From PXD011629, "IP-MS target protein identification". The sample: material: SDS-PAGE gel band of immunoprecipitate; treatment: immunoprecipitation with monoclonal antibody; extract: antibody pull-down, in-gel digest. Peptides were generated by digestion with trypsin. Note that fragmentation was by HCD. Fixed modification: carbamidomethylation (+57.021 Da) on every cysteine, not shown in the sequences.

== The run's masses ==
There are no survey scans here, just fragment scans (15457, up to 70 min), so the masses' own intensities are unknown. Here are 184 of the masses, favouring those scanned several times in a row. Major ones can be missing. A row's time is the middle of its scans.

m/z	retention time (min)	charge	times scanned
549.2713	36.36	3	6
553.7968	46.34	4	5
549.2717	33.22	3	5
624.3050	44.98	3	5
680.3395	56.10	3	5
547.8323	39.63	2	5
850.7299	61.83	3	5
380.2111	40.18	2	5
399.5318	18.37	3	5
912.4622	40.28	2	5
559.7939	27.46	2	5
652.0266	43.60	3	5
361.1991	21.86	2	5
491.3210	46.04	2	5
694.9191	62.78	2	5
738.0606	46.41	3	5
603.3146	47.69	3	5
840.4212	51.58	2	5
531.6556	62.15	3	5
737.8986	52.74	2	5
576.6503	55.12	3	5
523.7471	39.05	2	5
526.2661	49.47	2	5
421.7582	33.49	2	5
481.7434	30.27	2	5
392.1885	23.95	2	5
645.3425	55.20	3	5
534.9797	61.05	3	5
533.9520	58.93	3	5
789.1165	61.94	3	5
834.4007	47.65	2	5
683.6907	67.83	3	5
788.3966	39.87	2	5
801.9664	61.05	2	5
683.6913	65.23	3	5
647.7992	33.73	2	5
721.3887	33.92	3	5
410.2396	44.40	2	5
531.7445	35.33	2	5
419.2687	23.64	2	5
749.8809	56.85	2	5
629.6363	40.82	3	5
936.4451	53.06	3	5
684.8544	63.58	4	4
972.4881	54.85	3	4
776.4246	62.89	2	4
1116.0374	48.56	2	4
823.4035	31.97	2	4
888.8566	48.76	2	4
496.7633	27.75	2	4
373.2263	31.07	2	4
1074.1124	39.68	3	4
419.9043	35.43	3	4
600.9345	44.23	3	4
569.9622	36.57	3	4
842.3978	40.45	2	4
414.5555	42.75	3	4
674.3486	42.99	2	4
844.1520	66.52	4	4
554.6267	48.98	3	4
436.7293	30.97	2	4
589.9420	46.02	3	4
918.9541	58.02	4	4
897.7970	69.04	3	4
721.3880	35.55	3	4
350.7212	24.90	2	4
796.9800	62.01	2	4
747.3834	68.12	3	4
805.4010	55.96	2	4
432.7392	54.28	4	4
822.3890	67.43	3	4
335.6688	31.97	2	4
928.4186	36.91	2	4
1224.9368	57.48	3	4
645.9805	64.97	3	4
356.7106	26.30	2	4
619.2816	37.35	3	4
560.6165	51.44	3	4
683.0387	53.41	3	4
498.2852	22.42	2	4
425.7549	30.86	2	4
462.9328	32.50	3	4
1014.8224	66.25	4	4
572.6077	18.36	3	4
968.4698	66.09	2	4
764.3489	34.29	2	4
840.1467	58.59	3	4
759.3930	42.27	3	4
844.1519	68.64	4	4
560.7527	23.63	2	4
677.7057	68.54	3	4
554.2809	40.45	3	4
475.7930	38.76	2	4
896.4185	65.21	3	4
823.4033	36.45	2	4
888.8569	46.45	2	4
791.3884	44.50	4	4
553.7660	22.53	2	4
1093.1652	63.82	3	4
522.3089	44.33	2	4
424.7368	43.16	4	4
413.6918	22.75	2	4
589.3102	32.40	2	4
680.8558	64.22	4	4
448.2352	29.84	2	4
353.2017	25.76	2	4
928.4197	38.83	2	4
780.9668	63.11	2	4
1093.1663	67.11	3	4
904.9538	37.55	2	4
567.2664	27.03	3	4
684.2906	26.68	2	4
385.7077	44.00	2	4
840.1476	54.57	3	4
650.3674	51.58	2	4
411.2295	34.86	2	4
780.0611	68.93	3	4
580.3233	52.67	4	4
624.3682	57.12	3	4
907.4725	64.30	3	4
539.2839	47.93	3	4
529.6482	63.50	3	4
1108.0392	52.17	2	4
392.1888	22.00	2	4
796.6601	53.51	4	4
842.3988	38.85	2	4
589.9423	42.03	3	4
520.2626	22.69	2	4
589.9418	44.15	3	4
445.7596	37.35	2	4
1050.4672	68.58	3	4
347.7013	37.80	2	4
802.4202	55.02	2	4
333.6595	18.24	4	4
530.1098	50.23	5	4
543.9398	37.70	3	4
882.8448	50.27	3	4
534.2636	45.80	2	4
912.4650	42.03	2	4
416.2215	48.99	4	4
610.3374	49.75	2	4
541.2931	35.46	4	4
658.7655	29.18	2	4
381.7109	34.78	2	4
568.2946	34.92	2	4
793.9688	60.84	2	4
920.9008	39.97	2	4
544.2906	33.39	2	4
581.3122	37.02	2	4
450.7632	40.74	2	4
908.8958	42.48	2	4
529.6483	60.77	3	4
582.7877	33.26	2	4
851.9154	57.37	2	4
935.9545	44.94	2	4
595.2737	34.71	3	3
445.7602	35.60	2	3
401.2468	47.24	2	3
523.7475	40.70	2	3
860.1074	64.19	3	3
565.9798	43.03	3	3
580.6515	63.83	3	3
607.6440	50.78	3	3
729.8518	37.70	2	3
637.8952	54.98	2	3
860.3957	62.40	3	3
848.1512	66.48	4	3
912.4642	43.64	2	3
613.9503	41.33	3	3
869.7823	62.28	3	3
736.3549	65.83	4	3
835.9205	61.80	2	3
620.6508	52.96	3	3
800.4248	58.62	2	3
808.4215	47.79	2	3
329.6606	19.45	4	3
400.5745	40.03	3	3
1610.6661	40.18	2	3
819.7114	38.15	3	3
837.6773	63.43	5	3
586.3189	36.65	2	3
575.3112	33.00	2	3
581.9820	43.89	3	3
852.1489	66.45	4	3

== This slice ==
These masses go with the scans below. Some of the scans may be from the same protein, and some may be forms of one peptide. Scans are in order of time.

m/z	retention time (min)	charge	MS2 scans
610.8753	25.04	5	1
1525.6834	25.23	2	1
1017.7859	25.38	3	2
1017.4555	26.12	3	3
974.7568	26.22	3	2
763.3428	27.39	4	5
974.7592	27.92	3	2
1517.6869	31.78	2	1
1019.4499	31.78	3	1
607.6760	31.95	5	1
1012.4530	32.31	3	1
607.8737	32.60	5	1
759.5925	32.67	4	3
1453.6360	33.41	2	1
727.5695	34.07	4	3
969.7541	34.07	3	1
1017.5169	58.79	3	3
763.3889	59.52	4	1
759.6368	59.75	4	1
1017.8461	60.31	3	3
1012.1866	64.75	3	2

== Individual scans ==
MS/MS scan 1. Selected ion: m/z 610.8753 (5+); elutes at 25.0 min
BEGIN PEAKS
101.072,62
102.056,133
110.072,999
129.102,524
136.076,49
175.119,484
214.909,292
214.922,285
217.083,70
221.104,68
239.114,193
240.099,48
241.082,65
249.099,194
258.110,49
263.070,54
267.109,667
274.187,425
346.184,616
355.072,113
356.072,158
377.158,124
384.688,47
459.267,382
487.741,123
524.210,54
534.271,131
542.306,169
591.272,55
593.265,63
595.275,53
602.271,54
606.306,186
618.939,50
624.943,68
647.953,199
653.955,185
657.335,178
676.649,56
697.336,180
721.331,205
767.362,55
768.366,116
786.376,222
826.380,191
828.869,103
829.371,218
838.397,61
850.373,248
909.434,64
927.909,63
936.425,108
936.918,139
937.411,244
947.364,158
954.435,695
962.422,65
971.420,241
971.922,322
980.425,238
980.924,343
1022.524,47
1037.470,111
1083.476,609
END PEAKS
Peak assignments: y1 at 175.12; y3 at 346.18; y4 at 459.27; y5 at 606.31; y6 at 721.33; y7 at 850.37; b14++ at 828.87; b16+++ at 624.94; b17++ at 980.43; b17+++ at 653.96; y5-CH4SO at 542.31; y6-CH4SO at 657.34; y7-CH4SO at 786.38; b16-H2O++ at 927.91; b17-H2O++ at 971.42; Imm-Q at 101.07; Imm-E at 102.06; Imm-H at 110.07; b17-H2O++ isotope at 971.92; b17++ isotope at 980.92
Peptide call: KLTDTSKDEENHEESESLQEDM(ox)LGNR - fairly high
Protein: Cell division cycle and apoptosis regulator protein 1 (CCAR1, Q8IX12, Homo sapiens)

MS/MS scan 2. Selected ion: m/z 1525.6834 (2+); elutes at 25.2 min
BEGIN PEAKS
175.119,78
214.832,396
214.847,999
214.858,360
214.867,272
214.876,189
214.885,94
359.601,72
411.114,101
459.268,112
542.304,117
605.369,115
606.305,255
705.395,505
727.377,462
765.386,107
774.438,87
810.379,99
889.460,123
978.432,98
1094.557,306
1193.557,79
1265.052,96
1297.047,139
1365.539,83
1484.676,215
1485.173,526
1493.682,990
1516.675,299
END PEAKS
The same neutral mass as scan 1, at another charge and at about the same time. Recurring here: scan 1's y1, y4 and y5.
Peak assignments: y1 at 175.12; y4 at 459.27; y5 at 606.31; y8 at 978.43; y22++ at 1297.05; b7 at 774.44; b8 at 889.46; y5-CH4SO at 542.30; y22-CH4SO++ at 1265.05; precursor-CH4SO++ at 1493.68; precursor-H2O++ at 1516.68
Peptide call: KLTDTSKDEENHEESESLQEDM(ox)LGNR - fairly high
Protein: Cell division cycle and apoptosis regulator protein 1 (CCAR1, Q8IX12, Homo sapiens)

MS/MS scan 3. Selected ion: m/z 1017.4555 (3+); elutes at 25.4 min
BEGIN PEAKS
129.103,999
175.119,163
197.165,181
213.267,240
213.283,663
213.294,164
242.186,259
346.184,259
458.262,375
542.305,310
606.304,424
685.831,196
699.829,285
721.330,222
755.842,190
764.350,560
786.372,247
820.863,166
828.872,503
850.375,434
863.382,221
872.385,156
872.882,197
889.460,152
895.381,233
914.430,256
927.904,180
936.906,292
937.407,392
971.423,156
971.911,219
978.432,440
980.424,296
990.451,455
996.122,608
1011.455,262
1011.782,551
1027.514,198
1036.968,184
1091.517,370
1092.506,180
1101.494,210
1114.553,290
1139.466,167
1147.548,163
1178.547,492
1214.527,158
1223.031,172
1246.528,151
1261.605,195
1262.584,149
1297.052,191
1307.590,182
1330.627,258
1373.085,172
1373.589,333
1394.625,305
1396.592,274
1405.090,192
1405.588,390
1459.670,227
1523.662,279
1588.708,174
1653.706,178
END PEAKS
The same neutral mass as scan 1, in a different charge state and at about the same time. Shared peaks include scan 1's b14++, b17++, y1, y3, y5, y6 and y7.
Peak assignments: y1 at 175.12; y3 at 346.18; y5 at 606.30; y6 at 721.33; y7 at 850.38; y8 at 978.43; y9 at 1091.52; y10 at 1178.55; y11 at 1307.59; y12 at 1394.63; y13 at 1523.66; y15++ at 895.38; y21++ at 1246.53; y22++ at 1297.05; y24++ at 1405.09; b2 at 242.19; b4 at 458.26; b8 at 889.46; b10 at 1147.55; b12++ at 699.83; b13++ at 764.35; b14++ at 828.87; b15++ at 872.39; b16++ at 936.91; b17++ at 980.42; b18++ at 1036.97; b21++ at 1223.03; y5-CH4SO at 542.31; y7-CH4SO at 786.37; y8-CH4SO at 914.43; y9-CH4SO at 1027.51; y10-CH4SO at 1114.55; y12-CH4SO at 1330.63; y13-CH4SO at 1459.67; y14-CH4SO at 1588.71; b13-NH3++ at 755.84; b15-H2O++ at 863.38; b16-H2O++ at 927.90; b17-H2O++ at 971.42; b17-NH3++ at 971.91; b21-NH3++ at 1214.53; b24-NH3++ at 1373.09; precursor-CH4SO+++ at 996.12; precursor-H2O+++ at 1011.46; precursor-NH3+++ at 1011.78; b15++ isotope at 872.88; b16++ isotope at 937.41; b24-NH3++ isotope at 1373.59; y24++ isotope at 1405.59
Peptide call: KLTDTSKDEENHEESESLQEDM(ox)LGNR - high
Protein: Cell division cycle and apoptosis regulator protein 1 (CCAR1, Q8IX12, Homo sapiens)

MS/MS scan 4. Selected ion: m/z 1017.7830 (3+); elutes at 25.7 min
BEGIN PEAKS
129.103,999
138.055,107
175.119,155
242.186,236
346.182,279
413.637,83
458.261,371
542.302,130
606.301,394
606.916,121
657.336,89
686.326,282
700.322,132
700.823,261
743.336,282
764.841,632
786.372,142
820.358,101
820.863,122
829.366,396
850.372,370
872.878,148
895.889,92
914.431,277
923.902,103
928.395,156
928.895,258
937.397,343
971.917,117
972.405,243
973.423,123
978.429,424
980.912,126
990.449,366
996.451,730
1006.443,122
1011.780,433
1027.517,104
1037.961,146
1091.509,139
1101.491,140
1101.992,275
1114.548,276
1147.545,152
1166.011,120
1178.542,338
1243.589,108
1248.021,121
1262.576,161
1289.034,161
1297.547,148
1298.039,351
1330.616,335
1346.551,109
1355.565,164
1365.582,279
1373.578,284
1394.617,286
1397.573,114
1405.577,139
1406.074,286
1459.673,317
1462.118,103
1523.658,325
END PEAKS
Against scan 2, the neutral mass is about 0.97 Da heavier. Recurring here: that scan's y1, y5 and y8. Shifted by that mass, divided by the ion's charge: scan 2's y22++ to 1297.55.
Peak assignments: y1 at 175.12; y3 at 346.18; y5 at 606.30; y7 at 850.37; y8 at 978.43; y9 at 1091.51; y10 at 1178.54; y12 at 1394.62; y13 at 1523.66; y22++ at 1297.55; y24++ at 1405.58; y25++ at 1462.12; b2 at 242.19; b4 at 458.26; b10 at 1147.55; b11 at 1262.58; b12++ at 700.32; b13++ at 764.84; b14++ at 829.37; b15++ at 872.88; b16++ at 937.40; b17++ at 980.91; b19++ at 1101.49; b20++ at 1166.01; y5-CH4SO at 542.30; y7-CH4SO at 786.37; y8-CH4SO at 914.43; y9-CH4SO at 1027.52; y10-CH4SO at 1114.55; y11-CH4SO at 1243.59; y12-CH4SO at 1330.62; y13-CH4SO at 1459.67; y22-NH3++ at 1289.03; y23-NH3++ at 1346.55; b14-H2O++ at 820.36; b16-H2O++ at 928.40; b16-NH3++ at 928.90; b17-H2O++ at 971.92; b17-NH3++ at 972.41; b24-NH3++ at 1373.58; precursor-CH4SO+++ at 996.45; precursor-H2O+++ at 1011.78; b14-H2O++ isotope at 820.86; b19++ isotope at 1101.99; y22++ isotope at 1298.04; y24++ isotope at 1406.07
Peptide call: KLTDTSKDEEN(deam)HEESESLQEDM(ox)LGNR - fairly high
Protein: Cell division cycle and apoptosis regulator protein 1 (CCAR1, Q8IX12, Homo sapiens)

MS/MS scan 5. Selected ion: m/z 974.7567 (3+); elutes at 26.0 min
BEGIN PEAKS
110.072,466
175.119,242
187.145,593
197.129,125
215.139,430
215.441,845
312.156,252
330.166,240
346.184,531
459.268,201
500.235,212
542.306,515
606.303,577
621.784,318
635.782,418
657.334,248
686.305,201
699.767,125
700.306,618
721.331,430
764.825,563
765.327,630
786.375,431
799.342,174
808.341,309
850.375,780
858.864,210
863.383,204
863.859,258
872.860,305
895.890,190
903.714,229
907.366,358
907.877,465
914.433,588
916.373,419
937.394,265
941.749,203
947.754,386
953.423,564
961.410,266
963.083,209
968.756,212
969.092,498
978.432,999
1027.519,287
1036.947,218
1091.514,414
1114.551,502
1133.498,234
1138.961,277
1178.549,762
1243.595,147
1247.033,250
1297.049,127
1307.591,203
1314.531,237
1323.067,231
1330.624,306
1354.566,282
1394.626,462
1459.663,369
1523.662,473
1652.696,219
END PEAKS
Relative to scan 1, this peptide measures about 128.09 Da lighter. Recurring here: scan 1's y1, y3, y4, y5, y6 and y7. Moved by the same mass, divided by the ion's charge: that scan's b14++ to 764.83 (b13++ here), b17++ to 916.37 (b16++ here).
Peak assignments: y1 at 175.12; y3 at 346.18; y4 at 459.27; y5 at 606.30; y6 at 721.33; y7 at 850.38; y8 at 978.43; y9 at 1091.51; y10 at 1178.55; y11 at 1307.59; y12 at 1394.63; y13 at 1523.66; y14 at 1652.70; y19++ at 1138.96; y22++ at 1297.05; y23++ at 1354.57; b2 at 215.14; b3 at 330.17; b10 at 1133.50; b11++ at 635.78; b12++ at 700.31; b13++ at 764.83; b14++ at 808.34; b15++ at 872.86; b16++ at 916.37; b18++ at 1036.95; y5-CH4SO at 542.31; y6-CH4SO at 657.33; y7-CH4SO at 786.38; y8-CH4SO at 914.43; y8-NH3 at 961.41; y9-CH4SO at 1027.52; y10-CH4SO at 1114.55; y11-CH4SO at 1243.60; y12-CH4SO at 1330.62; y13-CH4SO at 1459.66; b2-H2O at 197.13; b3-H2O at 312.16; b5-H2O at 500.24; b14-H2O++ at 799.34; b15-H2O++ at 863.86; b16-H2O++ at 907.37; a2 at 187.15; precursor-CH4SO+++ at 953.42; precursor-H2O+++ at 968.76; Imm-H at 110.07; b13++ isotope at 765.33; precursor-H2O+++ isotope at 969.09
Peptide call: LTDTSKDEENHEESESLQEDM(ox)LGNR - high
Protein: Cell division cycle and apoptosis regulator protein 1 (CCAR1, Q8IX12, Homo sapiens)

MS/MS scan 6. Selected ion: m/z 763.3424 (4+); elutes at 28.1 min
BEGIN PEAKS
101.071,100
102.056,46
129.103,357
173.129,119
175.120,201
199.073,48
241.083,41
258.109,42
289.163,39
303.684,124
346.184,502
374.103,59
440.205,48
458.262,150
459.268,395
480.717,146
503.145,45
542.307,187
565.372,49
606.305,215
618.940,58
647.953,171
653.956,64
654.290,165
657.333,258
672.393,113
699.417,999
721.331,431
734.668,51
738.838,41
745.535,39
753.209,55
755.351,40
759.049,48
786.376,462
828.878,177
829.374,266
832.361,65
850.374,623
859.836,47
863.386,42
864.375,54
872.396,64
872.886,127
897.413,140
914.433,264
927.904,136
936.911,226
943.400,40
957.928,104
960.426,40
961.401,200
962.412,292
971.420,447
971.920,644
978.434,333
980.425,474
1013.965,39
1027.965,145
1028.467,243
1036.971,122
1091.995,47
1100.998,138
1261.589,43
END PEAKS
The same neutral mass as scan 1, in a different charge state, but 3 min later. Shared peaks include that scan's b17++, b17+++, y1, y3, y4, y5, y6 and y7.
Peak assignments: y1 at 175.12; y2 at 289.16; y3 at 346.18; y4 at 459.27; y5 at 606.31; y6 at 721.33; y7 at 850.37; y8 at 978.43; b4 at 458.26; b11 at 1261.59; b14++ at 828.88; b15++ at 872.40; b16++ at 936.91; b17++ at 980.43; b17+++ at 653.96; b18++ at 1036.97; b19++ at 1101.00; y5-CH4SO at 542.31; y6-CH4SO at 657.33; y7-CH4SO at 786.38; y7-H2O at 832.36; y8-CH4SO at 914.43; y8-H2O at 960.43; y8-NH3 at 961.40; y8-H2O++ at 480.72; y16-H2O++ at 943.40; b13-H2O++ at 755.35; b15-H2O++ at 863.39; b16-H2O++ at 927.90; b17-H2O++ at 971.42; b17-NH3++ at 971.92; b18-H2O++ at 1027.97; b19-H2O++ at 1092.00; int QE at 258.11; Imm-Q at 101.07; Imm-E at 102.06; b14++ isotope at 829.37; b18-H2O++ isotope at 1028.47
Peptide call: KLTDTSKDEENHEESESLQEDM(ox)LGNR - high
Protein: Cell division cycle and apoptosis regulator protein 1 (CCAR1, Q8IX12, Homo sapiens)

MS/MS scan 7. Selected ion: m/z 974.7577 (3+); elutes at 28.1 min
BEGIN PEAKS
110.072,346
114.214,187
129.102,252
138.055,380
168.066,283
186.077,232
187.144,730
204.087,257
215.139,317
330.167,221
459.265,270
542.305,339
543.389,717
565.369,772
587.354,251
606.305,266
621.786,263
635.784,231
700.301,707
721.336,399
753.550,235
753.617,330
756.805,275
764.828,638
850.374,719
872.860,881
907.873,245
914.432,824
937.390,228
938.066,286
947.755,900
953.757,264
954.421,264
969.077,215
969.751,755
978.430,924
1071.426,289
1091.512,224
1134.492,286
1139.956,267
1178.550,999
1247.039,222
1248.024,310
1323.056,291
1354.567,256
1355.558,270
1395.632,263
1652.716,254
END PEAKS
The same precursor as scan 5, but 2 min later. Shared peaks include that scan's y5, y6, y7, y8, y9, y10, y14 and y23++.
Peak assignments: y4 at 459.27; y5 at 606.31; y6 at 721.34; y7 at 850.37; y8 at 978.43; y9 at 1091.51; y10 at 1178.55; y14 at 1652.72; y23++ at 1354.57; b2 at 215.14; b3 at 330.17; b11++ at 635.78; b12++ at 700.30; b13++ at 764.83; b15++ at 872.86; y5-CH4SO at 542.31; y8-CH4SO at 914.43; b16-NH3++ at 907.87; a2 at 187.14; precursor-NH3+++ at 969.08; Imm-H at 110.07
Peptide call: LTDTSKDEENHEESESLQEDM(ox)LGNR - high
Protein: Cell division cycle and apoptosis regulator protein 1 (CCAR1, Q8IX12, Homo sapiens)

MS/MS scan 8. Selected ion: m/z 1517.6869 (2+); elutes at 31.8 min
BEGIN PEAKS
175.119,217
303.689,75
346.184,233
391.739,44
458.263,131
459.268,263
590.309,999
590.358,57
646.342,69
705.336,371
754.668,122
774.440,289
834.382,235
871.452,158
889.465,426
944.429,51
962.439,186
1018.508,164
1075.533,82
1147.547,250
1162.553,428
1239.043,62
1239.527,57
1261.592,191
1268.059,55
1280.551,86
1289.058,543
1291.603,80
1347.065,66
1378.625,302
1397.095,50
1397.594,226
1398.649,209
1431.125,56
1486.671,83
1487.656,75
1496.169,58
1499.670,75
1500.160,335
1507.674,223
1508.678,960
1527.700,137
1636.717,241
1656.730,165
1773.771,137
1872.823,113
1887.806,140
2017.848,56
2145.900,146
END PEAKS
Against scan 1, the neutral mass is about 15.98 Da lighter. The peaks in common include scan 1's y1, y3 and y4. Shifted by that mass: that scan's y6 to 705.34, y7 to 834.38.
Peak assignments: y1 at 175.12; y3 at 346.18; y4 at 459.27; y5 at 590.31; y6 at 705.34; y7 at 834.38; y8 at 962.44; y9 at 1075.53; y10 at 1162.55; y11 at 1291.60; y12 at 1378.63; y13 at 1507.67; y14 at 1636.72; y15 at 1773.77; y16 at 1887.81; y18 at 2145.90; y22++ at 1289.06; y24++ at 1397.10; b4 at 458.26; b6 at 646.34; b7 at 774.44; b8 at 889.47; b9 at 1018.51; b10 at 1147.55; b11 at 1261.59; b12 at 1398.65; b13 at 1527.70; b14 at 1656.73; b16 at 1872.82; y22-NH3++ at 1280.55; b8-H2O at 871.45; precursor-H2O++ at 1508.68
Peptide call: KLTDTSKDEENHEESESLQEDMLGNR - high
Protein: Cell division cycle and apoptosis regulator protein 1 (CCAR1, Q8IX12, Homo sapiens)

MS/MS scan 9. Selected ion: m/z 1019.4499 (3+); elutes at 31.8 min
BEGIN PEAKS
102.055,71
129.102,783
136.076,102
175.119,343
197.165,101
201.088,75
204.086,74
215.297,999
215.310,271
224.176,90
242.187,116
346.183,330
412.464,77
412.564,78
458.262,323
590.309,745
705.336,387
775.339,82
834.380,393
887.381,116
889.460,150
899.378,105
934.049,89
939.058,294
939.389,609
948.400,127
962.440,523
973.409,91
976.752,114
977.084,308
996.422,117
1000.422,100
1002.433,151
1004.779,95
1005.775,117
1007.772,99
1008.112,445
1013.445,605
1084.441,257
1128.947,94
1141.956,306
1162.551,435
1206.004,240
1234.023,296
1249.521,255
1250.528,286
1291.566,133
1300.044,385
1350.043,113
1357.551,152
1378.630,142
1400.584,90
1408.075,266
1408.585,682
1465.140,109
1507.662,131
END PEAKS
Against scan 8, the neutral mass is about 21.97 Da heavier. Recurring here: that scan's y3, y5, y6, y7, y8, y10, y12 and y13. Moved by the same mass, divided by the ion's charge: scan 8's y22++ to 1300.04, y24++ to 1408.08.
Peak assignments: y1 at 175.12; y3 at 346.18; y5 at 590.31; y6 at 705.34; y7 at 834.38; y8 at 962.44; y10 at 1162.55; y12 at 1378.63; y13 at 1507.66; y15++ at 887.38; y18++ at 1084.44; y19++ at 1141.96; y20++ at 1206.00; y21++ at 1249.52; y22++ at 1300.04; y23++ at 1357.55; y24++ at 1408.08; y24+++ at 939.06; y25+++ at 976.75; b2 at 242.19; b4 at 458.26; b8 at 889.46; b13++ at 775.34; b21++ at 1234.02; y17-NH3++ at 1000.42; b2-H2O at 224.18; b16-NH3++ at 939.39; precursor-H2O+++ at 1013.45; Imm-E at 102.06; y25+++ isotope at 977.08; y24++ isotope at 1408.59
Peptide call: KLTDTSKDEENHEESESLQEDMLGNR, carrying a sodium ion in place of a proton (+21.982 Da) at an undetermined site - fairly high
Protein: Cell division cycle and apoptosis regulator protein 1 (CCAR1, Q8IX12, Homo sapiens)

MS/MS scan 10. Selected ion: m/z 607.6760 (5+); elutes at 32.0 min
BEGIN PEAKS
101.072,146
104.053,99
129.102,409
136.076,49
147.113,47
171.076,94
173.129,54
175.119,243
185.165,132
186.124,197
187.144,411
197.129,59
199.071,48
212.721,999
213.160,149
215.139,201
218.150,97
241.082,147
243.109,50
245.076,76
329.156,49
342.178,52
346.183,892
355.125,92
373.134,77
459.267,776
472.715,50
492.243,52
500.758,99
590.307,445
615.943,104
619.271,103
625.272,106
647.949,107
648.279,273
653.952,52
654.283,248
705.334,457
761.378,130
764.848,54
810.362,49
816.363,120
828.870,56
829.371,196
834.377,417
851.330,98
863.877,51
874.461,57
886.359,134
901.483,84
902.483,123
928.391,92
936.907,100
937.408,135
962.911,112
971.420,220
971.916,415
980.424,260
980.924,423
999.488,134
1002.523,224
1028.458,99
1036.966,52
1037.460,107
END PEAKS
The same neutral mass as scan 8, in a different charge state and at about the same time. The peaks in common include that scan's y1, y3, y4, y5, y6 and y7.
Peak assignments: y1 at 175.12; y3 at 346.18; y4 at 459.27; y5 at 590.31; y6 at 705.33; y7 at 834.38; b14++ at 828.87; b16++ at 936.91; b17++ at 980.42; b17+++ at 653.95; b18++ at 1036.97; y3-NH3 at 329.16; y7-H2O at 816.36; y8-H2O++ at 472.72; b15-NH3++ at 863.88; b16-NH3++ at 928.39; b17-H2O++ at 971.42; b17-NH3++ at 971.92; b18-NH3++ at 1028.46; int LT-CO at 187.14; int LT-H2O at 197.13; int LT at 215.14; int DE at 245.08; int EEN-H2O at 355.13; int EEN at 373.13; Imm-Q at 101.07; Imm-M at 104.05; b16++ isotope at 937.41; b17++ isotope at 980.92; b18++ isotope at 1037.46
Peptide call: KLTDTSKDEENHEESESLQEDMLGNR - fairly high
Protein: Cell division cycle and apoptosis regulator protein 1 (CCAR1, Q8IX12, Homo sapiens)

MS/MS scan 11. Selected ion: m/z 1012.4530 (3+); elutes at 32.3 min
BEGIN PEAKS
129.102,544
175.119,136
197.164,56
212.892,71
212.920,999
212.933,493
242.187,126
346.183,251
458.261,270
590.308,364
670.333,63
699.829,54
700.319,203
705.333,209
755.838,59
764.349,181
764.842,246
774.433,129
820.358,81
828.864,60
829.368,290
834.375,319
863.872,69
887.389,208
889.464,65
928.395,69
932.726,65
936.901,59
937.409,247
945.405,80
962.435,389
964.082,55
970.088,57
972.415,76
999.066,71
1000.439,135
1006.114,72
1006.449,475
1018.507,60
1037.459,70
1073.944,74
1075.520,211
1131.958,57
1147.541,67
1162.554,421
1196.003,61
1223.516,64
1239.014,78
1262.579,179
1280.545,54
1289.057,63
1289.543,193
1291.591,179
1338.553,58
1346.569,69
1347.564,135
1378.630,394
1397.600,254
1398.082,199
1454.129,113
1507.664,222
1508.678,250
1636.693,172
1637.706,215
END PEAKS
Relative to scan 8, this peptide measures about 0.98 Da heavier. The peaks in common include scan 8's y7, y8, y9, y10, y11, y12, y13 and y14. Shifted by that mass, divided by the ion's charge: scan 8's b11 to 1262.58, y22++ to 1289.54, y24++ to 1397.60.
Peak assignments: y1 at 175.12; y3 at 346.18; y5 at 590.31; y6 at 705.33; y7 at 834.38; y8 at 962.44; y9 at 1075.52; y10 at 1162.55; y11 at 1291.59; y12 at 1378.63; y13 at 1507.66; y14 at 1636.69; y15++ at 887.39; y18++ at 1073.94; y21++ at 1239.01; y22++ at 1289.54; y24++ at 1397.60; y25++ at 1454.13; b2 at 242.19; b4 at 458.26; b7 at 774.43; b8 at 889.46; b9 at 1018.51; b10 at 1147.54; b11 at 1262.58; b12++ at 700.32; b13++ at 764.84; b14++ at 829.37; b16++ at 937.41; b18++ at 1037.46; b21++ at 1223.52; b22++ at 1289.06; y8-NH3 at 945.41; y23-NH3++ at 1338.55; b13-H2O++ at 755.84; b14-H2O++ at 820.36; b15-H2O++ at 863.87; b16-H2O++ at 928.40; b17-NH3++ at 972.42; b22-NH3++ at 1280.55; precursor-H2O+++ at 1006.45; y13 isotope at 1508.68; y14 isotope at 1637.71
Peptide call: KLTDTSKDEEN(deam)HEESESLQEDMLGNR - high
Protein: Cell division cycle and apoptosis regulator protein 1 (CCAR1, Q8IX12, Homo sapiens)

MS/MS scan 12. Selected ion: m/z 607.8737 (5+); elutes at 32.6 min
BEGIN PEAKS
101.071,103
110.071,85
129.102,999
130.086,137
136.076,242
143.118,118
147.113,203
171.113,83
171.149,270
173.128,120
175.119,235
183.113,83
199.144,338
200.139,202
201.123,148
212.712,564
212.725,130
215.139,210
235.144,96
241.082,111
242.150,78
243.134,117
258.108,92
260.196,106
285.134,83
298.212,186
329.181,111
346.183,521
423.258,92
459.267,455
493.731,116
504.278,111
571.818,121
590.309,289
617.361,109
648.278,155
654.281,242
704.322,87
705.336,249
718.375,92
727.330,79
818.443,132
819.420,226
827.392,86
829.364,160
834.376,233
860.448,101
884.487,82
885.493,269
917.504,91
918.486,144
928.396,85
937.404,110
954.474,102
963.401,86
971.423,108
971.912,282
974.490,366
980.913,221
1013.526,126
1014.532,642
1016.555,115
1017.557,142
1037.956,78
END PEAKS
The same neutral mass as scan 11, at another charge and at about the same time. The peaks in common include that scan's b14++, b16++, y1, y3, y5, y6 and y7.
Peak assignments: y1 at 175.12; y3 at 346.18; y4 at 459.27; y5 at 590.31; y6 at 705.34; y7 at 834.38; b14++ at 829.36; b16++ at 937.40; b17++ at 980.91; b17+++ at 654.28; b16-H2O++ at 928.40; b17-H2O++ at 971.91; int SLQ at 329.18; Imm-Q at 101.07; Imm-H at 110.07
Peptide call: KLTDTSKDEEN(deam)HEESESLQEDMLGNR - medium
Protein: Cell division cycle and apoptosis regulator protein 1 (CCAR1, Q8IX12, Homo sapiens), if the peptide is right

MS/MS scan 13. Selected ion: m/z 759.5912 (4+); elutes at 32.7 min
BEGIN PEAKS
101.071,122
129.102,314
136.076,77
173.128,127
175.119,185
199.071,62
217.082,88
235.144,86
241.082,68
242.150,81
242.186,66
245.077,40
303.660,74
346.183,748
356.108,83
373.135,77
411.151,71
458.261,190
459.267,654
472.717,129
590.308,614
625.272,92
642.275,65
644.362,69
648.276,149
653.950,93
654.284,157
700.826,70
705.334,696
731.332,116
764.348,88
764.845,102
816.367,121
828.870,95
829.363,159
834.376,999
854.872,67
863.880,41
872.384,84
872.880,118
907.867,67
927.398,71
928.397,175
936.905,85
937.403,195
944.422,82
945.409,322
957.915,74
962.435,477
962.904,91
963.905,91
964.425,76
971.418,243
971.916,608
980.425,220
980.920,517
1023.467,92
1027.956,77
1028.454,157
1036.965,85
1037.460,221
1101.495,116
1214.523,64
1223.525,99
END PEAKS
Same neutral mass as scan 11, in a different charge state and at about the same time. Shared peaks include scan 11's b18++, b21++, y1, y3, y5, y6, y7 and y8.
Peak assignments: y1 at 175.12; y3 at 346.18; y4 at 459.27; y5 at 590.31; y6 at 705.33; y7 at 834.38; y8 at 962.44; b2 at 242.19; b4 at 458.26; b13++ at 764.85; b14++ at 829.36; b15++ at 872.88; b16++ at 937.40; b16+++ at 625.27; b17++ at 980.92; b17+++ at 654.28; b18++ at 1037.46; b19++ at 1101.50; b21++ at 1223.53; y7-H2O at 816.37; y8-H2O at 944.42; y8-NH3 at 945.41; y8-H2O++ at 472.72; b15-H2O++ at 863.88; b16-H2O++ at 928.40; b17-H2O++ at 971.92; b18-H2O++ at 1028.45; b21-H2O++ at 1214.52; int TD-H2O at 199.07; int TD at 217.08; int LQ at 242.15; int DE at 245.08; int QED at 373.14; Imm-Q at 101.07
Peptide call: KLTDTSKDEEN(deam)HEESESLQEDMLGNR - fairly high
Protein: Cell division cycle and apoptosis regulator protein 1 (CCAR1, Q8IX12, Homo sapiens)

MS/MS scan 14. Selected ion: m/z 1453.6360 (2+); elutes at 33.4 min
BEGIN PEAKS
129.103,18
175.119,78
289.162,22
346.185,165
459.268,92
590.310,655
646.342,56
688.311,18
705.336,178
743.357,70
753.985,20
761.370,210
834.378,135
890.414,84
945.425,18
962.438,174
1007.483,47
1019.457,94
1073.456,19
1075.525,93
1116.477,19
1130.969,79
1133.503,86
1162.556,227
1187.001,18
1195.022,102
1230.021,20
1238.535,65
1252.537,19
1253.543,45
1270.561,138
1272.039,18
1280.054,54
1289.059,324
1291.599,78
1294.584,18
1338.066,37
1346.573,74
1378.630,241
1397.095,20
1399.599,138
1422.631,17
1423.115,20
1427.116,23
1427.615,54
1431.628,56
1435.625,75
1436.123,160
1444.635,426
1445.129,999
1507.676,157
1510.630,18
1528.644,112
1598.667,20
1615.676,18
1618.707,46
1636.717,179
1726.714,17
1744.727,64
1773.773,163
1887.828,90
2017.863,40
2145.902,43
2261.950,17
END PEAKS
Relative to scan 5, the neutral mass is about 15.99 Da lighter. Recurring here: that scan's b10, y1, y3 and y4. Moved by the same mass: scan 5's y5 to 590.31, y6 to 705.34, y7 to 834.38, y8 to 962.44, y9 to 1075.53.
Peak assignments: y1 at 175.12; y2 at 289.16; y3 at 346.19; y4 at 459.27; y5 at 590.31; y6 at 705.34; y7 at 834.38; y8 at 962.44; y9 at 1075.53; y10 at 1162.56; y11 at 1291.60; y12 at 1378.63; y13 at 1507.68; y14 at 1636.72; y15 at 1773.77; y16 at 1887.83; y18 at 2145.90; y18++ at 1073.46; y19++ at 1130.97; y20++ at 1195.02; y21++ at 1238.54; y22++ at 1289.06; y23++ at 1346.57; y24++ at 1397.10; b6 at 646.34; b7 at 761.37; b8 at 890.41; b9 at 1019.46; b10 at 1133.50; b11 at 1270.56; b12 at 1399.60; b13 at 1528.64; b14 at 1615.68; b15 at 1744.73; y6-NH3 at 688.31; y14-H2O at 1618.71; y21-NH3++ at 1230.02; y22-H2O++ at 1280.05; y23-NH3++ at 1338.07; b7-H2O at 743.36; b10-NH3 at 1116.48; b11-H2O at 1252.54; b11-NH3 at 1253.54; b13-H2O at 1510.63; b15-H2O at 1726.71; b22-H2O++ at 1272.04; precursor-H2O++ at 1444.64; precursor-NH3++ at 1445.13
Peptide call: LTDTSKDEENHEESESLQEDMLGNR - high
Protein: Cell division cycle and apoptosis regulator protein 1 (CCAR1, Q8IX12, Homo sapiens)

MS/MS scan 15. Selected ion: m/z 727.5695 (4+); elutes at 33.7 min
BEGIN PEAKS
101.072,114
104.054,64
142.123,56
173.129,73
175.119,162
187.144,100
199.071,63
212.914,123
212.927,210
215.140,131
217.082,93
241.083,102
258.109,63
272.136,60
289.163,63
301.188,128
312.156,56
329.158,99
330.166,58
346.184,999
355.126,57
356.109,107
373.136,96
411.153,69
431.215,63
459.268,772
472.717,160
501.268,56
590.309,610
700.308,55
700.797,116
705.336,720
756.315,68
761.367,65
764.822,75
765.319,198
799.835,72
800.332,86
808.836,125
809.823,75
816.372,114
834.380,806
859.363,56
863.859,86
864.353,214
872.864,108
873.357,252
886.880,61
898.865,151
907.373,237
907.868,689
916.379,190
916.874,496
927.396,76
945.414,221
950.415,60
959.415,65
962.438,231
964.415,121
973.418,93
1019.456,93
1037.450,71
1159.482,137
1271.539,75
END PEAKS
Compared with scan 14, this peptide measures about 0.99 Da heavier. Shared peaks include scan 14's y1, y2, y3, y4, y5, y6, y7 and y8. Moved by the same mass: scan 14's b11 to 1271.54.
Peak assignments: y1 at 175.12; y2 at 289.16; y3 at 346.18; y4 at 459.27; y5 at 590.31; y6 at 705.34; y7 at 834.38; y8 at 962.44; b2 at 215.14; b3 at 330.17; b4 at 431.22; b7 at 761.37; b9 at 1019.46; b11 at 1271.54; b12++ at 700.80; b13++ at 765.32; b14++ at 808.84; b15++ at 873.36; b16++ at 916.87; b17++ at 973.42; b18++ at 1037.45; b20++ at 1159.48; y2-NH3 at 272.14; y3-NH3 at 329.16; y7-H2O at 816.37; y8-NH3 at 945.41; y8-H2O++ at 472.72; b3-H2O at 312.16; b13-H2O++ at 756.32; b14-H2O++ at 799.84; b15-H2O++ at 864.35; b16-H2O++ at 907.87; b17-H2O++ at 964.42; a2 at 187.14; int TD-H2O at 199.07; int TD at 217.08; int QE at 258.11; int QED-H2O at 355.13; int QED at 373.14; Imm-Q at 101.07; Imm-M at 104.05; b14-H2O++ isotope at 800.33
Peptide call: LTDTSKDEEN(deam)HEESESLQEDMLGNR - fairly high
Protein: Cell division cycle and apoptosis regulator protein 1 (CCAR1, Q8IX12, Homo sapiens)

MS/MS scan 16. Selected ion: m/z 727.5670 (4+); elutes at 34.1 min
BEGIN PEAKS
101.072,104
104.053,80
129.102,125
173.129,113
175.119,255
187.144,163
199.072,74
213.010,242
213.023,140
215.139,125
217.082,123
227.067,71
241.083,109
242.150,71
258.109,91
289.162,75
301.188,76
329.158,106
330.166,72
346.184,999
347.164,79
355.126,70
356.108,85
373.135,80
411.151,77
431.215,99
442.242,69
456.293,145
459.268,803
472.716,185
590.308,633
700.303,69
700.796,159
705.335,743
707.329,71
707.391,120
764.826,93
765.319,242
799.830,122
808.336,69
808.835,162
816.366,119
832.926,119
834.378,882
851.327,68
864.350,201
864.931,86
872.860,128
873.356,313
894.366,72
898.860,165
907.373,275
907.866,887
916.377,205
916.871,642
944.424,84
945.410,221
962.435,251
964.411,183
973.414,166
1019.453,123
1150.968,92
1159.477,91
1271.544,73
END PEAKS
The same precursor as scan 15 and at about the same time. Recurring here: that scan's y1, y2, y3, y4, y5, y6, y7 and y8.
Peak assignments: y1 at 175.12; y2 at 289.16; y3 at 346.18; y4 at 459.27; y5 at 590.31; y6 at 705.34; y7 at 834.38; y8 at 962.44; b2 at 215.14; b3 at 330.17; b4 at 431.22; b9 at 1019.45; b11 at 1271.54; b12++ at 700.80; b13++ at 765.32; b14++ at 808.84; b15++ at 873.36; b16++ at 916.87; b17++ at 973.41; b20++ at 1159.48; y3-NH3 at 329.16; y4-NH3 at 442.24; y7-H2O at 816.37; y8-H2O at 944.42; y8-NH3 at 945.41; y8-H2O++ at 472.72; b14-H2O++ at 799.83; b15-H2O++ at 864.35; b16-H2O++ at 907.87; b17-H2O++ at 964.41; b20-NH3++ at 1150.97; a2 at 187.14; int TD-H2O at 199.07; int TD at 217.08; int LQ at 242.15; int QE at 258.11; int QED-H2O at 355.13; int QED at 373.14; Imm-Q at 101.07; Imm-M at 104.05
Peptide call: LTDTSKDEEN(deam)HEESESLQEDMLGNR - fairly high
Protein: Cell division cycle and apoptosis regulator protein 1 (CCAR1, Q8IX12, Homo sapiens)

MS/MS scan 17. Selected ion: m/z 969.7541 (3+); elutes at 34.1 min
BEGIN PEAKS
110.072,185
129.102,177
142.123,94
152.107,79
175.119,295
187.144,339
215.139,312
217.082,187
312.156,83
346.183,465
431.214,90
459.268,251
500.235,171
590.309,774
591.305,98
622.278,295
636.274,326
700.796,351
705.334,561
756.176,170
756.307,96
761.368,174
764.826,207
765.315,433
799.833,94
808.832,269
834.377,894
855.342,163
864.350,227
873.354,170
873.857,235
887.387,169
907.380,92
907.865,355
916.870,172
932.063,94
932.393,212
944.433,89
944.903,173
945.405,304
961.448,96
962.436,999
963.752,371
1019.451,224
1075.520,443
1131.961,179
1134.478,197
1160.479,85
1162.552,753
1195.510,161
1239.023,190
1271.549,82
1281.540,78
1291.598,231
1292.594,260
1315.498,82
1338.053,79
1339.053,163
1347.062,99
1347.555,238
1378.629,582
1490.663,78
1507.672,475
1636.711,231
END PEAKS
Same neutral mass as scan 16, in a different charge state and at about the same time. The peaks in common include that scan's b16++, y1, y3, y4, y5, y6, y7 and y8.
Peak assignments: y1 at 175.12; y3 at 346.18; y4 at 459.27; y5 at 590.31; y6 at 705.33; y7 at 834.38; y8 at 962.44; y9 at 1075.52; y10 at 1162.55; y11 at 1291.60; y12 at 1378.63; y13 at 1507.67; y14 at 1636.71; y15++ at 887.39; y16++ at 944.90; y20++ at 1195.51; y21++ at 1239.02; y23++ at 1347.06; y24+++ at 932.06; b2 at 215.14; b4 at 431.21; b7 at 761.37; b9 at 1019.45; b10 at 1134.48; b11 at 1271.55; b11++ at 636.27; b12++ at 700.80; b13++ at 765.32; b14++ at 808.83; b15++ at 873.35; b16++ at 916.87; b22++ at 1281.54; y8-H2O at 944.43; y8-NH3 at 945.41; y23-H2O++ at 1338.05; b3-H2O at 312.16; b5-H2O at 500.24; b13-H2O++ at 756.31; b14-H2O++ at 799.83; b15-H2O++ at 864.35; b16-H2O++ at 907.87; a2 at 187.14; precursor-H2O+++ at 963.75; int TD at 217.08; Imm-H at 110.07; b15++ isotope at 873.86; y24+++ isotope at 932.39; y11 isotope at 1292.59; y23++ isotope at 1347.56
Peptide call: LTDTSKDEEN(deam)HEESESLQEDMLGNR - high
Protein: Cell division cycle and apoptosis regulator protein 1 (CCAR1, Q8IX12, Homo sapiens)

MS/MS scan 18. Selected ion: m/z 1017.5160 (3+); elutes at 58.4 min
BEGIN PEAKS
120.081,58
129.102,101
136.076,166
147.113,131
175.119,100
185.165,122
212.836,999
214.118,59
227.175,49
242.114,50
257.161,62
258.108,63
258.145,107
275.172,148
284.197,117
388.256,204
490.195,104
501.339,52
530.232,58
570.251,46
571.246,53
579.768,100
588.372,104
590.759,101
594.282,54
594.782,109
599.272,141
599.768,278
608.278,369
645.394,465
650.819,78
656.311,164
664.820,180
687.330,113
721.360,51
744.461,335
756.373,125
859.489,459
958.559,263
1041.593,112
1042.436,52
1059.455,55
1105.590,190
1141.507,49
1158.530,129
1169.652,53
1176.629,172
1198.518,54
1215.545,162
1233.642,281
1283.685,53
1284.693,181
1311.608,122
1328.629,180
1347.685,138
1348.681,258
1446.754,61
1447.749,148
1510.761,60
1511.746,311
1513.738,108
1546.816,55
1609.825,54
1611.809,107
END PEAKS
Peak assignments: y1 at 147.11; y2 at 275.17; y3 at 388.26; y4 at 501.34; y5 at 588.37; y6 at 645.39; y7 at 744.46; y8 at 859.49; y9 at 958.56; y10 at 1105.59; y11 at 1176.63; y12 at 1233.64; y13 at 1347.69; y14 at 1510.76; y15 at 1609.83; b2 at 258.11; b6 at 687.33; b9 at 1059.46; b9++ at 530.23; b10 at 1158.53; b10++ at 579.77; b11 at 1215.55; b11++ at 608.28; b12 at 1328.63; b12++ at 664.82; b13++ at 721.36; y1-H2O at 129.10; y2-H2O at 257.16; y2-NH3 at 258.15; y10-CH4SO at 1041.59; y12-CH4SO at 1169.65; y14-CH4SO at 1446.75; b5-H2O at 570.25; b9-NH3 at 1042.44; b10-NH3 at 1141.51; b11-NH3 at 1198.52; b11-H2O++ at 599.27; b11-NH3++ at 599.77; b12-NH3 at 1311.61; b12-NH3++ at 656.31; int NV at 214.12; int LI at 227.18; int GLI at 284.20; Imm-Y at 136.08
Peptide call: QESKDVEENVGLIVYNGAM(ox)VDVGSLLQK - high
Protein: Cell division cycle and apoptosis regulator protein 1 (CCAR1, Q8IX12, Homo sapiens)

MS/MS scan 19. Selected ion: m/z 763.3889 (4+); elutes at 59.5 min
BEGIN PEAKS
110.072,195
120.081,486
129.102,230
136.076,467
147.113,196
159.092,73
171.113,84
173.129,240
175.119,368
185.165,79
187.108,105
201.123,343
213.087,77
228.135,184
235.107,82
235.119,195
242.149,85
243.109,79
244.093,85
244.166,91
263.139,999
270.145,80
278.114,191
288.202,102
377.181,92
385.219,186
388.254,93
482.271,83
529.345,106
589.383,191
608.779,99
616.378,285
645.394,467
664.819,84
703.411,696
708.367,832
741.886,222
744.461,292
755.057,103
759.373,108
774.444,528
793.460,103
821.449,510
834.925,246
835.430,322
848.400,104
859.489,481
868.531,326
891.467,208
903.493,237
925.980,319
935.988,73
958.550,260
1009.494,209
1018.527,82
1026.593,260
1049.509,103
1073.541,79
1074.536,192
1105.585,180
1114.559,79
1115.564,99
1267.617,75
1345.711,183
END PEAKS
The same neutral mass as scan 18, in a different charge state. Recurring here: that scan's b12++, y1, y3, y6, y7, y8, y9 and y10.
Peak assignments: y1 at 147.11; y3 at 388.25; y6 at 645.39; y7 at 744.46; y8 at 859.49; y9 at 958.55; y10 at 1105.59; b12++ at 664.82; y1-H2O at 129.10; Imm-Y at 136.08
Peptide call: QESKDVEENVGLIVYNGAM(ox)VDVGSLLQK - fairly high
Protein: Cell division cycle and apoptosis regulator protein 1 (CCAR1, Q8IX12, Homo sapiens)

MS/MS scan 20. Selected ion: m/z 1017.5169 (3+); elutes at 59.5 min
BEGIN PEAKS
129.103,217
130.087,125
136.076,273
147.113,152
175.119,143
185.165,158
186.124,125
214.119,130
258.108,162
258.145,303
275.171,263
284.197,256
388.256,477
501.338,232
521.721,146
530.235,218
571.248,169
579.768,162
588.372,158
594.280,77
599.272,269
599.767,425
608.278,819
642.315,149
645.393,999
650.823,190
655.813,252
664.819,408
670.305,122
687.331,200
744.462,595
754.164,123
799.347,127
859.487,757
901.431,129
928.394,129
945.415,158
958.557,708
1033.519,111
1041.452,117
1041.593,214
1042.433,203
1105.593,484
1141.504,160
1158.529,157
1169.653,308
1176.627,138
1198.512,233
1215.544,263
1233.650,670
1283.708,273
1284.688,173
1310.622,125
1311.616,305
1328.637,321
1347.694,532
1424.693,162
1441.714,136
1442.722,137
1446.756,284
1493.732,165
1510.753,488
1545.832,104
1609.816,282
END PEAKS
The same neutral mass as scan 19, at another charge and at about the same time. Recurring here: scan 19's b12++, y1, y3, y6, y7, y8, y9 and y10.
Peak assignments: y1 at 147.11; y2 at 275.17; y3 at 388.26; y4 at 501.34; y5 at 588.37; y6 at 645.39; y7 at 744.46; y8 at 859.49; y9 at 958.56; y10 at 1105.59; y11 at 1176.63; y12 at 1233.65; y13 at 1347.69; y14 at 1510.75; y15 at 1609.82; b2 at 258.11; b6 at 687.33; b8 at 945.42; b9++ at 530.24; b10 at 1158.53; b10++ at 579.77; b11 at 1215.54; b11++ at 608.28; b12 at 1328.64; b12++ at 664.82; b13 at 1441.71; y1-H2O at 129.10; y1-NH3 at 130.09; y2-NH3 at 258.15; y10-CH4SO at 1041.59; y12-CH4SO at 1169.65; y14-CH4SO at 1446.76; y14-NH3 at 1493.73; y15-CH4SO at 1545.83; b6-NH3 at 670.31; b7-NH3 at 799.35; b8-NH3 at 928.39; b9-H2O at 1041.45; b9-NH3 at 1042.43; b9-NH3++ at 521.72; b10-NH3 at 1141.50; b10-NH3++ at 571.25; b11-NH3 at 1198.51; b11-H2O++ at 599.27; b11-NH3++ at 599.77; b12-H2O at 1310.62; b12-NH3 at 1311.62; b12-H2O++ at 655.81; b13-NH3 at 1424.69; int NV-CO at 186.12; int NV at 214.12; int GLI at 284.20; Imm-Y at 136.08; b13 isotope at 1442.72
Peptide call: QESKDVEENVGLIVYNGAM(ox)VDVGSLLQK - high
Protein: Cell division cycle and apoptosis regulator protein 1 (CCAR1, Q8IX12, Homo sapiens)

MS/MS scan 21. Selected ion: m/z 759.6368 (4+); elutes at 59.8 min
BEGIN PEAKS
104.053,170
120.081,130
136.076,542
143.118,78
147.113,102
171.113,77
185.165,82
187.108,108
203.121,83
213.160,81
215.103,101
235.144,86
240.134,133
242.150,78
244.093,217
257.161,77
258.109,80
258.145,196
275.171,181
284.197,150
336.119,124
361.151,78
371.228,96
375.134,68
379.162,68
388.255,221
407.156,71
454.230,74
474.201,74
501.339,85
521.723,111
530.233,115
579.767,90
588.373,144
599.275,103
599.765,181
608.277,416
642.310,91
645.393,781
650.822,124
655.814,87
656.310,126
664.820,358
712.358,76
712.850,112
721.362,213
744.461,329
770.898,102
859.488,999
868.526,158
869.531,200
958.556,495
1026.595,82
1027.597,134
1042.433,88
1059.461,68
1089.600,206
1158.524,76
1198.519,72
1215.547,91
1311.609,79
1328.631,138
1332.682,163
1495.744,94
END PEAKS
Relative to scan 18, this peptide measures about 15.01 Da lighter. The peaks in common include scan 18's y2, y3, y4, y5, y6, y7, y8 and y9. Moved by the same mass: scan 18's y13 to 1332.68, y14 to 1495.74.
Peak assignments: y1 at 147.11; y2 at 275.17; y3 at 388.26; y4 at 501.34; y5 at 588.37; y6 at 645.39; y7 at 744.46; y8 at 859.49; y9 at 958.56; y10 at 1089.60; y13 at 1332.68; y14 at 1495.74; b2 at 258.11; b9 at 1059.46; b9++ at 530.23; b10 at 1158.52; b10++ at 579.77; b11 at 1215.55; b11++ at 608.28; b12 at 1328.63; b12++ at 664.82; b13++ at 721.36; b14++ at 770.90; y2-H2O at 257.16; y2-NH3 at 258.15; y3-NH3 at 371.23; b9-NH3 at 1042.43; b9-NH3++ at 521.72; b11-NH3 at 1198.52; b11-H2O++ at 599.28; b11-NH3++ at 599.77; b12-NH3 at 1311.61; b12-H2O++ at 655.81; b12-NH3++ at 656.31; b13-H2O++ at 712.36; b13-NH3++ at 712.85; int GL-CO at 143.12; int GL at 171.11; int IV-CO at 185.17; int DV-CO at 187.11; int IV at 213.16; int DV at 215.10; int LQ at 242.15; int EN at 244.09; int GLI at 284.20; int YN(deam)G at 336.12; int N(deam)GAM at 375.13; int YN(deam)GA at 407.16; Imm-M at 104.05; Imm-Y at 136.08
Peptide call: QESKDVEENVGLIVYN(deam)GAMVDVGSLLQK - fairly high
Protein: Cell division cycle and apoptosis regulator protein 1 (CCAR1, Q8IX12, Homo sapiens)

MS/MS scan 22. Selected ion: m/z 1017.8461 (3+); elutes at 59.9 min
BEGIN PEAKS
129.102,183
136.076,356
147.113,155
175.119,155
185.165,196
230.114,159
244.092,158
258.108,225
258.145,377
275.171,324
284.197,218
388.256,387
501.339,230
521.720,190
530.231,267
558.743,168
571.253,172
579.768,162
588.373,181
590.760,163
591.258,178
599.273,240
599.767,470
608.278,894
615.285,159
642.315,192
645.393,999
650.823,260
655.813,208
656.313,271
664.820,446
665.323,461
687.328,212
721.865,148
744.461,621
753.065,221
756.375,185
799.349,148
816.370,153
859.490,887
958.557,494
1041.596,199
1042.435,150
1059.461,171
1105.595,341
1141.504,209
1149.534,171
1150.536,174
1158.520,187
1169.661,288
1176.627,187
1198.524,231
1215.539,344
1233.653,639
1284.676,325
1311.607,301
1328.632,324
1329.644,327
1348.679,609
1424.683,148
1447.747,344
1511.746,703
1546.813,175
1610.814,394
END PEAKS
Against scan 20, the neutral mass is about 0.99 Da heavier. The peaks in common include scan 20's y5, y6, y7, y8, y9, y10, y11 and y12. Shifted by that mass: that scan's y13 to 1348.68, y14 to 1511.75, y15 to 1610.81.
Peak assignments: y1 at 147.11; y2 at 275.17; y3 at 388.26; y4 at 501.34; y5 at 588.37; y6 at 645.39; y7 at 744.46; y8 at 859.49; y9 at 958.56; y10 at 1105.60; y11 at 1176.63; y12 at 1233.65; y13 at 1348.68; y14 at 1511.75; y14++ at 756.38; y15 at 1610.81; b2 at 258.11; b6 at 687.33; b7 at 816.37; b9 at 1059.46; b9++ at 530.23; b10 at 1158.52; b10++ at 579.77; b11 at 1215.54; b11++ at 608.28; b12 at 1328.63; b12++ at 664.82; y1-H2O at 129.10; y2-NH3 at 258.15; y10-CH4SO at 1041.60; y13-CH4SO at 1284.68; y14-CH4SO at 1447.75; y15-CH4SO at 1546.81; b7-NH3 at 799.35; b9-NH3 at 1042.44; b9-NH3++ at 521.72; b10-NH3 at 1141.50; b10-NH3++ at 571.25; b11-NH3 at 1198.52; b11-H2O++ at 599.27; b11-NH3++ at 599.77; b12-NH3 at 1311.61; b12-H2O++ at 655.81; b12-NH3++ at 656.31; b13-NH3 at 1424.68; a2 at 230.11; int EN at 244.09; int GLI at 284.20; Imm-Y at 136.08; b12++ isotope at 665.32; b12 isotope at 1329.64
Peptide call: QESKDVEENVGLIVYN(deam)GAM(ox)VDVGSLLQK - high
Protein: Cell division cycle and apoptosis regulator protein 1 (CCAR1, Q8IX12, Homo sapiens)

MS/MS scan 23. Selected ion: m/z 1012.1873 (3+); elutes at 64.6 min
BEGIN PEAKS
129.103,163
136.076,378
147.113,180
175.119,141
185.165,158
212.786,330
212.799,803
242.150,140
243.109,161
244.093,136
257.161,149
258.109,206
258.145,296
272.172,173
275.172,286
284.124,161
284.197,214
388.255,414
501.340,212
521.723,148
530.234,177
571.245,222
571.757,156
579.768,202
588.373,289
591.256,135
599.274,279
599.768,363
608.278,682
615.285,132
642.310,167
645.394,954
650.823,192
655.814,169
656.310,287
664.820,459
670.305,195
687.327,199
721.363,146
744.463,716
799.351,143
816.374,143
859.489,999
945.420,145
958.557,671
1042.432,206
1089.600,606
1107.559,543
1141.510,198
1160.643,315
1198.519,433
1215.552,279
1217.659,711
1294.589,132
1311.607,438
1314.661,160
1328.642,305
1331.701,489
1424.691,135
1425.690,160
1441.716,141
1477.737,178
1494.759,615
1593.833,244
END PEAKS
Relative to scan 21, the neutral mass is about 0.98 Da lighter. Recurring here: that scan's y3, y4, y5, y6, y7, y8, y9 and y10. Shifted by that mass: that scan's y13 to 1331.70, y14 to 1494.76.
Peak assignments: y1 at 147.11; y2 at 275.17; y3 at 388.26; y4 at 501.34; y5 at 588.37; y6 at 645.39; y7 at 744.46; y8 at 859.49; y9 at 958.56; y10 at 1089.60; y11 at 1160.64; y12 at 1217.66; y13 at 1331.70; y14 at 1494.76; y15 at 1593.83; b2 at 258.11; b6 at 687.33; b7 at 816.37; b8 at 945.42; b9++ at 530.23; b10++ at 579.77; b11 at 1215.55; b11++ at 608.28; b12 at 1328.64; b12++ at 664.82; b13 at 1441.72; b13++ at 721.36; y1-H2O at 129.10; y2-H2O at 257.16; y2-NH3 at 258.15; y14-NH3 at 1477.74; b6-NH3 at 670.31; b7-NH3 at 799.35; b9-NH3 at 1042.43; b9-NH3++ at 521.72; b10-NH3 at 1141.51; b11-NH3 at 1198.52; b11-H2O++ at 599.27; b11-NH3++ at 599.77; b12-NH3 at 1311.61; b12-H2O++ at 655.81; b12-NH3++ at 656.31; b13-NH3 at 1424.69; int LQ at 242.15; int NGA at 243.11; int EN at 244.09; int GLI at 284.20; Imm-Y at 136.08; b13-NH3 isotope at 1425.69
Peptide call: QESKDVEENVGLIVYNGAMVDVGSLLQK - high
Protein: Cell division cycle and apoptosis regulator protein 1 (CCAR1, Q8IX12, Homo sapiens)

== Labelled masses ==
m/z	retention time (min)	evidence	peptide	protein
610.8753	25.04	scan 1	KLTDTSKDEENHEESESLQEDM(ox)LGNR	CCAR1
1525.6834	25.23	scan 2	KLTDTSKDEENHEESESLQEDM(ox)LGNR	CCAR1
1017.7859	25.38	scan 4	KLTDTSKDEEN(deam)HEESESLQEDM(ox)LGNR	CCAR1
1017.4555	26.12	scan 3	KLTDTSKDEENHEESESLQEDM(ox)LGNR	CCAR1
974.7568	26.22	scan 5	LTDTSKDEENHEESESLQEDM(ox)LGNR	CCAR1
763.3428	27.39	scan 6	KLTDTSKDEENHEESESLQEDM(ox)LGNR	CCAR1
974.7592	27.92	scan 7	LTDTSKDEENHEESESLQEDM(ox)LGNR	CCAR1
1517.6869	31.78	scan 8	KLTDTSKDEENHEESESLQEDMLGNR	CCAR1
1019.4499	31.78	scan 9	KLTDTSKDEENHEESESLQEDMLGNR, carrying a sodium ion in place of a proton (+21.982 Da) at an undetermined site	CCAR1
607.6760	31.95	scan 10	KLTDTSKDEENHEESESLQEDMLGNR	CCAR1
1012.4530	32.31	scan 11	KLTDTSKDEEN(deam)HEESESLQEDMLGNR	CCAR1
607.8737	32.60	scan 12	KLTDTSKDEEN(deam)HEESESLQEDMLGNR (uncertain)	CCAR1, if the peptide is right
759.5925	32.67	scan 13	KLTDTSKDEEN(deam)HEESESLQEDMLGNR	CCAR1
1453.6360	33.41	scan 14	LTDTSKDEENHEESESLQEDMLGNR	CCAR1
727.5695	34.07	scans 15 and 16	LTDTSKDEEN(deam)HEESESLQEDMLGNR	CCAR1
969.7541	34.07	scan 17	LTDTSKDEEN(deam)HEESESLQEDMLGNR	CCAR1
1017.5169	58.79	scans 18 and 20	QESKDVEENVGLIVYNGAM(ox)VDVGSLLQK	CCAR1
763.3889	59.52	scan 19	QESKDVEENVGLIVYNGAM(ox)VDVGSLLQK	CCAR1
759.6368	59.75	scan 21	QESKDVEENVGLIVYN(deam)GAMVDVGSLLQK	CCAR1
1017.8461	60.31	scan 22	QESKDVEENVGLIVYN(deam)GAM(ox)VDVGSLLQK	CCAR1
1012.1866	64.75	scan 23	QESKDVEENVGLIVYNGAMVDVGSLLQK	CCAR1

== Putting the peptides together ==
- Scans 1, 2, 3, 4, 5, 6, 7, 8, 9, 10, 11, 13, 14, 15, 16, 17, 18, 19, 20, 21, 22 and 23: 3 peptides of Cell division cycle and apoptosis regulator protein 1 (CCAR1, Q8IX12, Homo sapiens). These scans cover residues 978-1003 and 1013-1040 of its 1150 residues. Scan 12 may belong here too.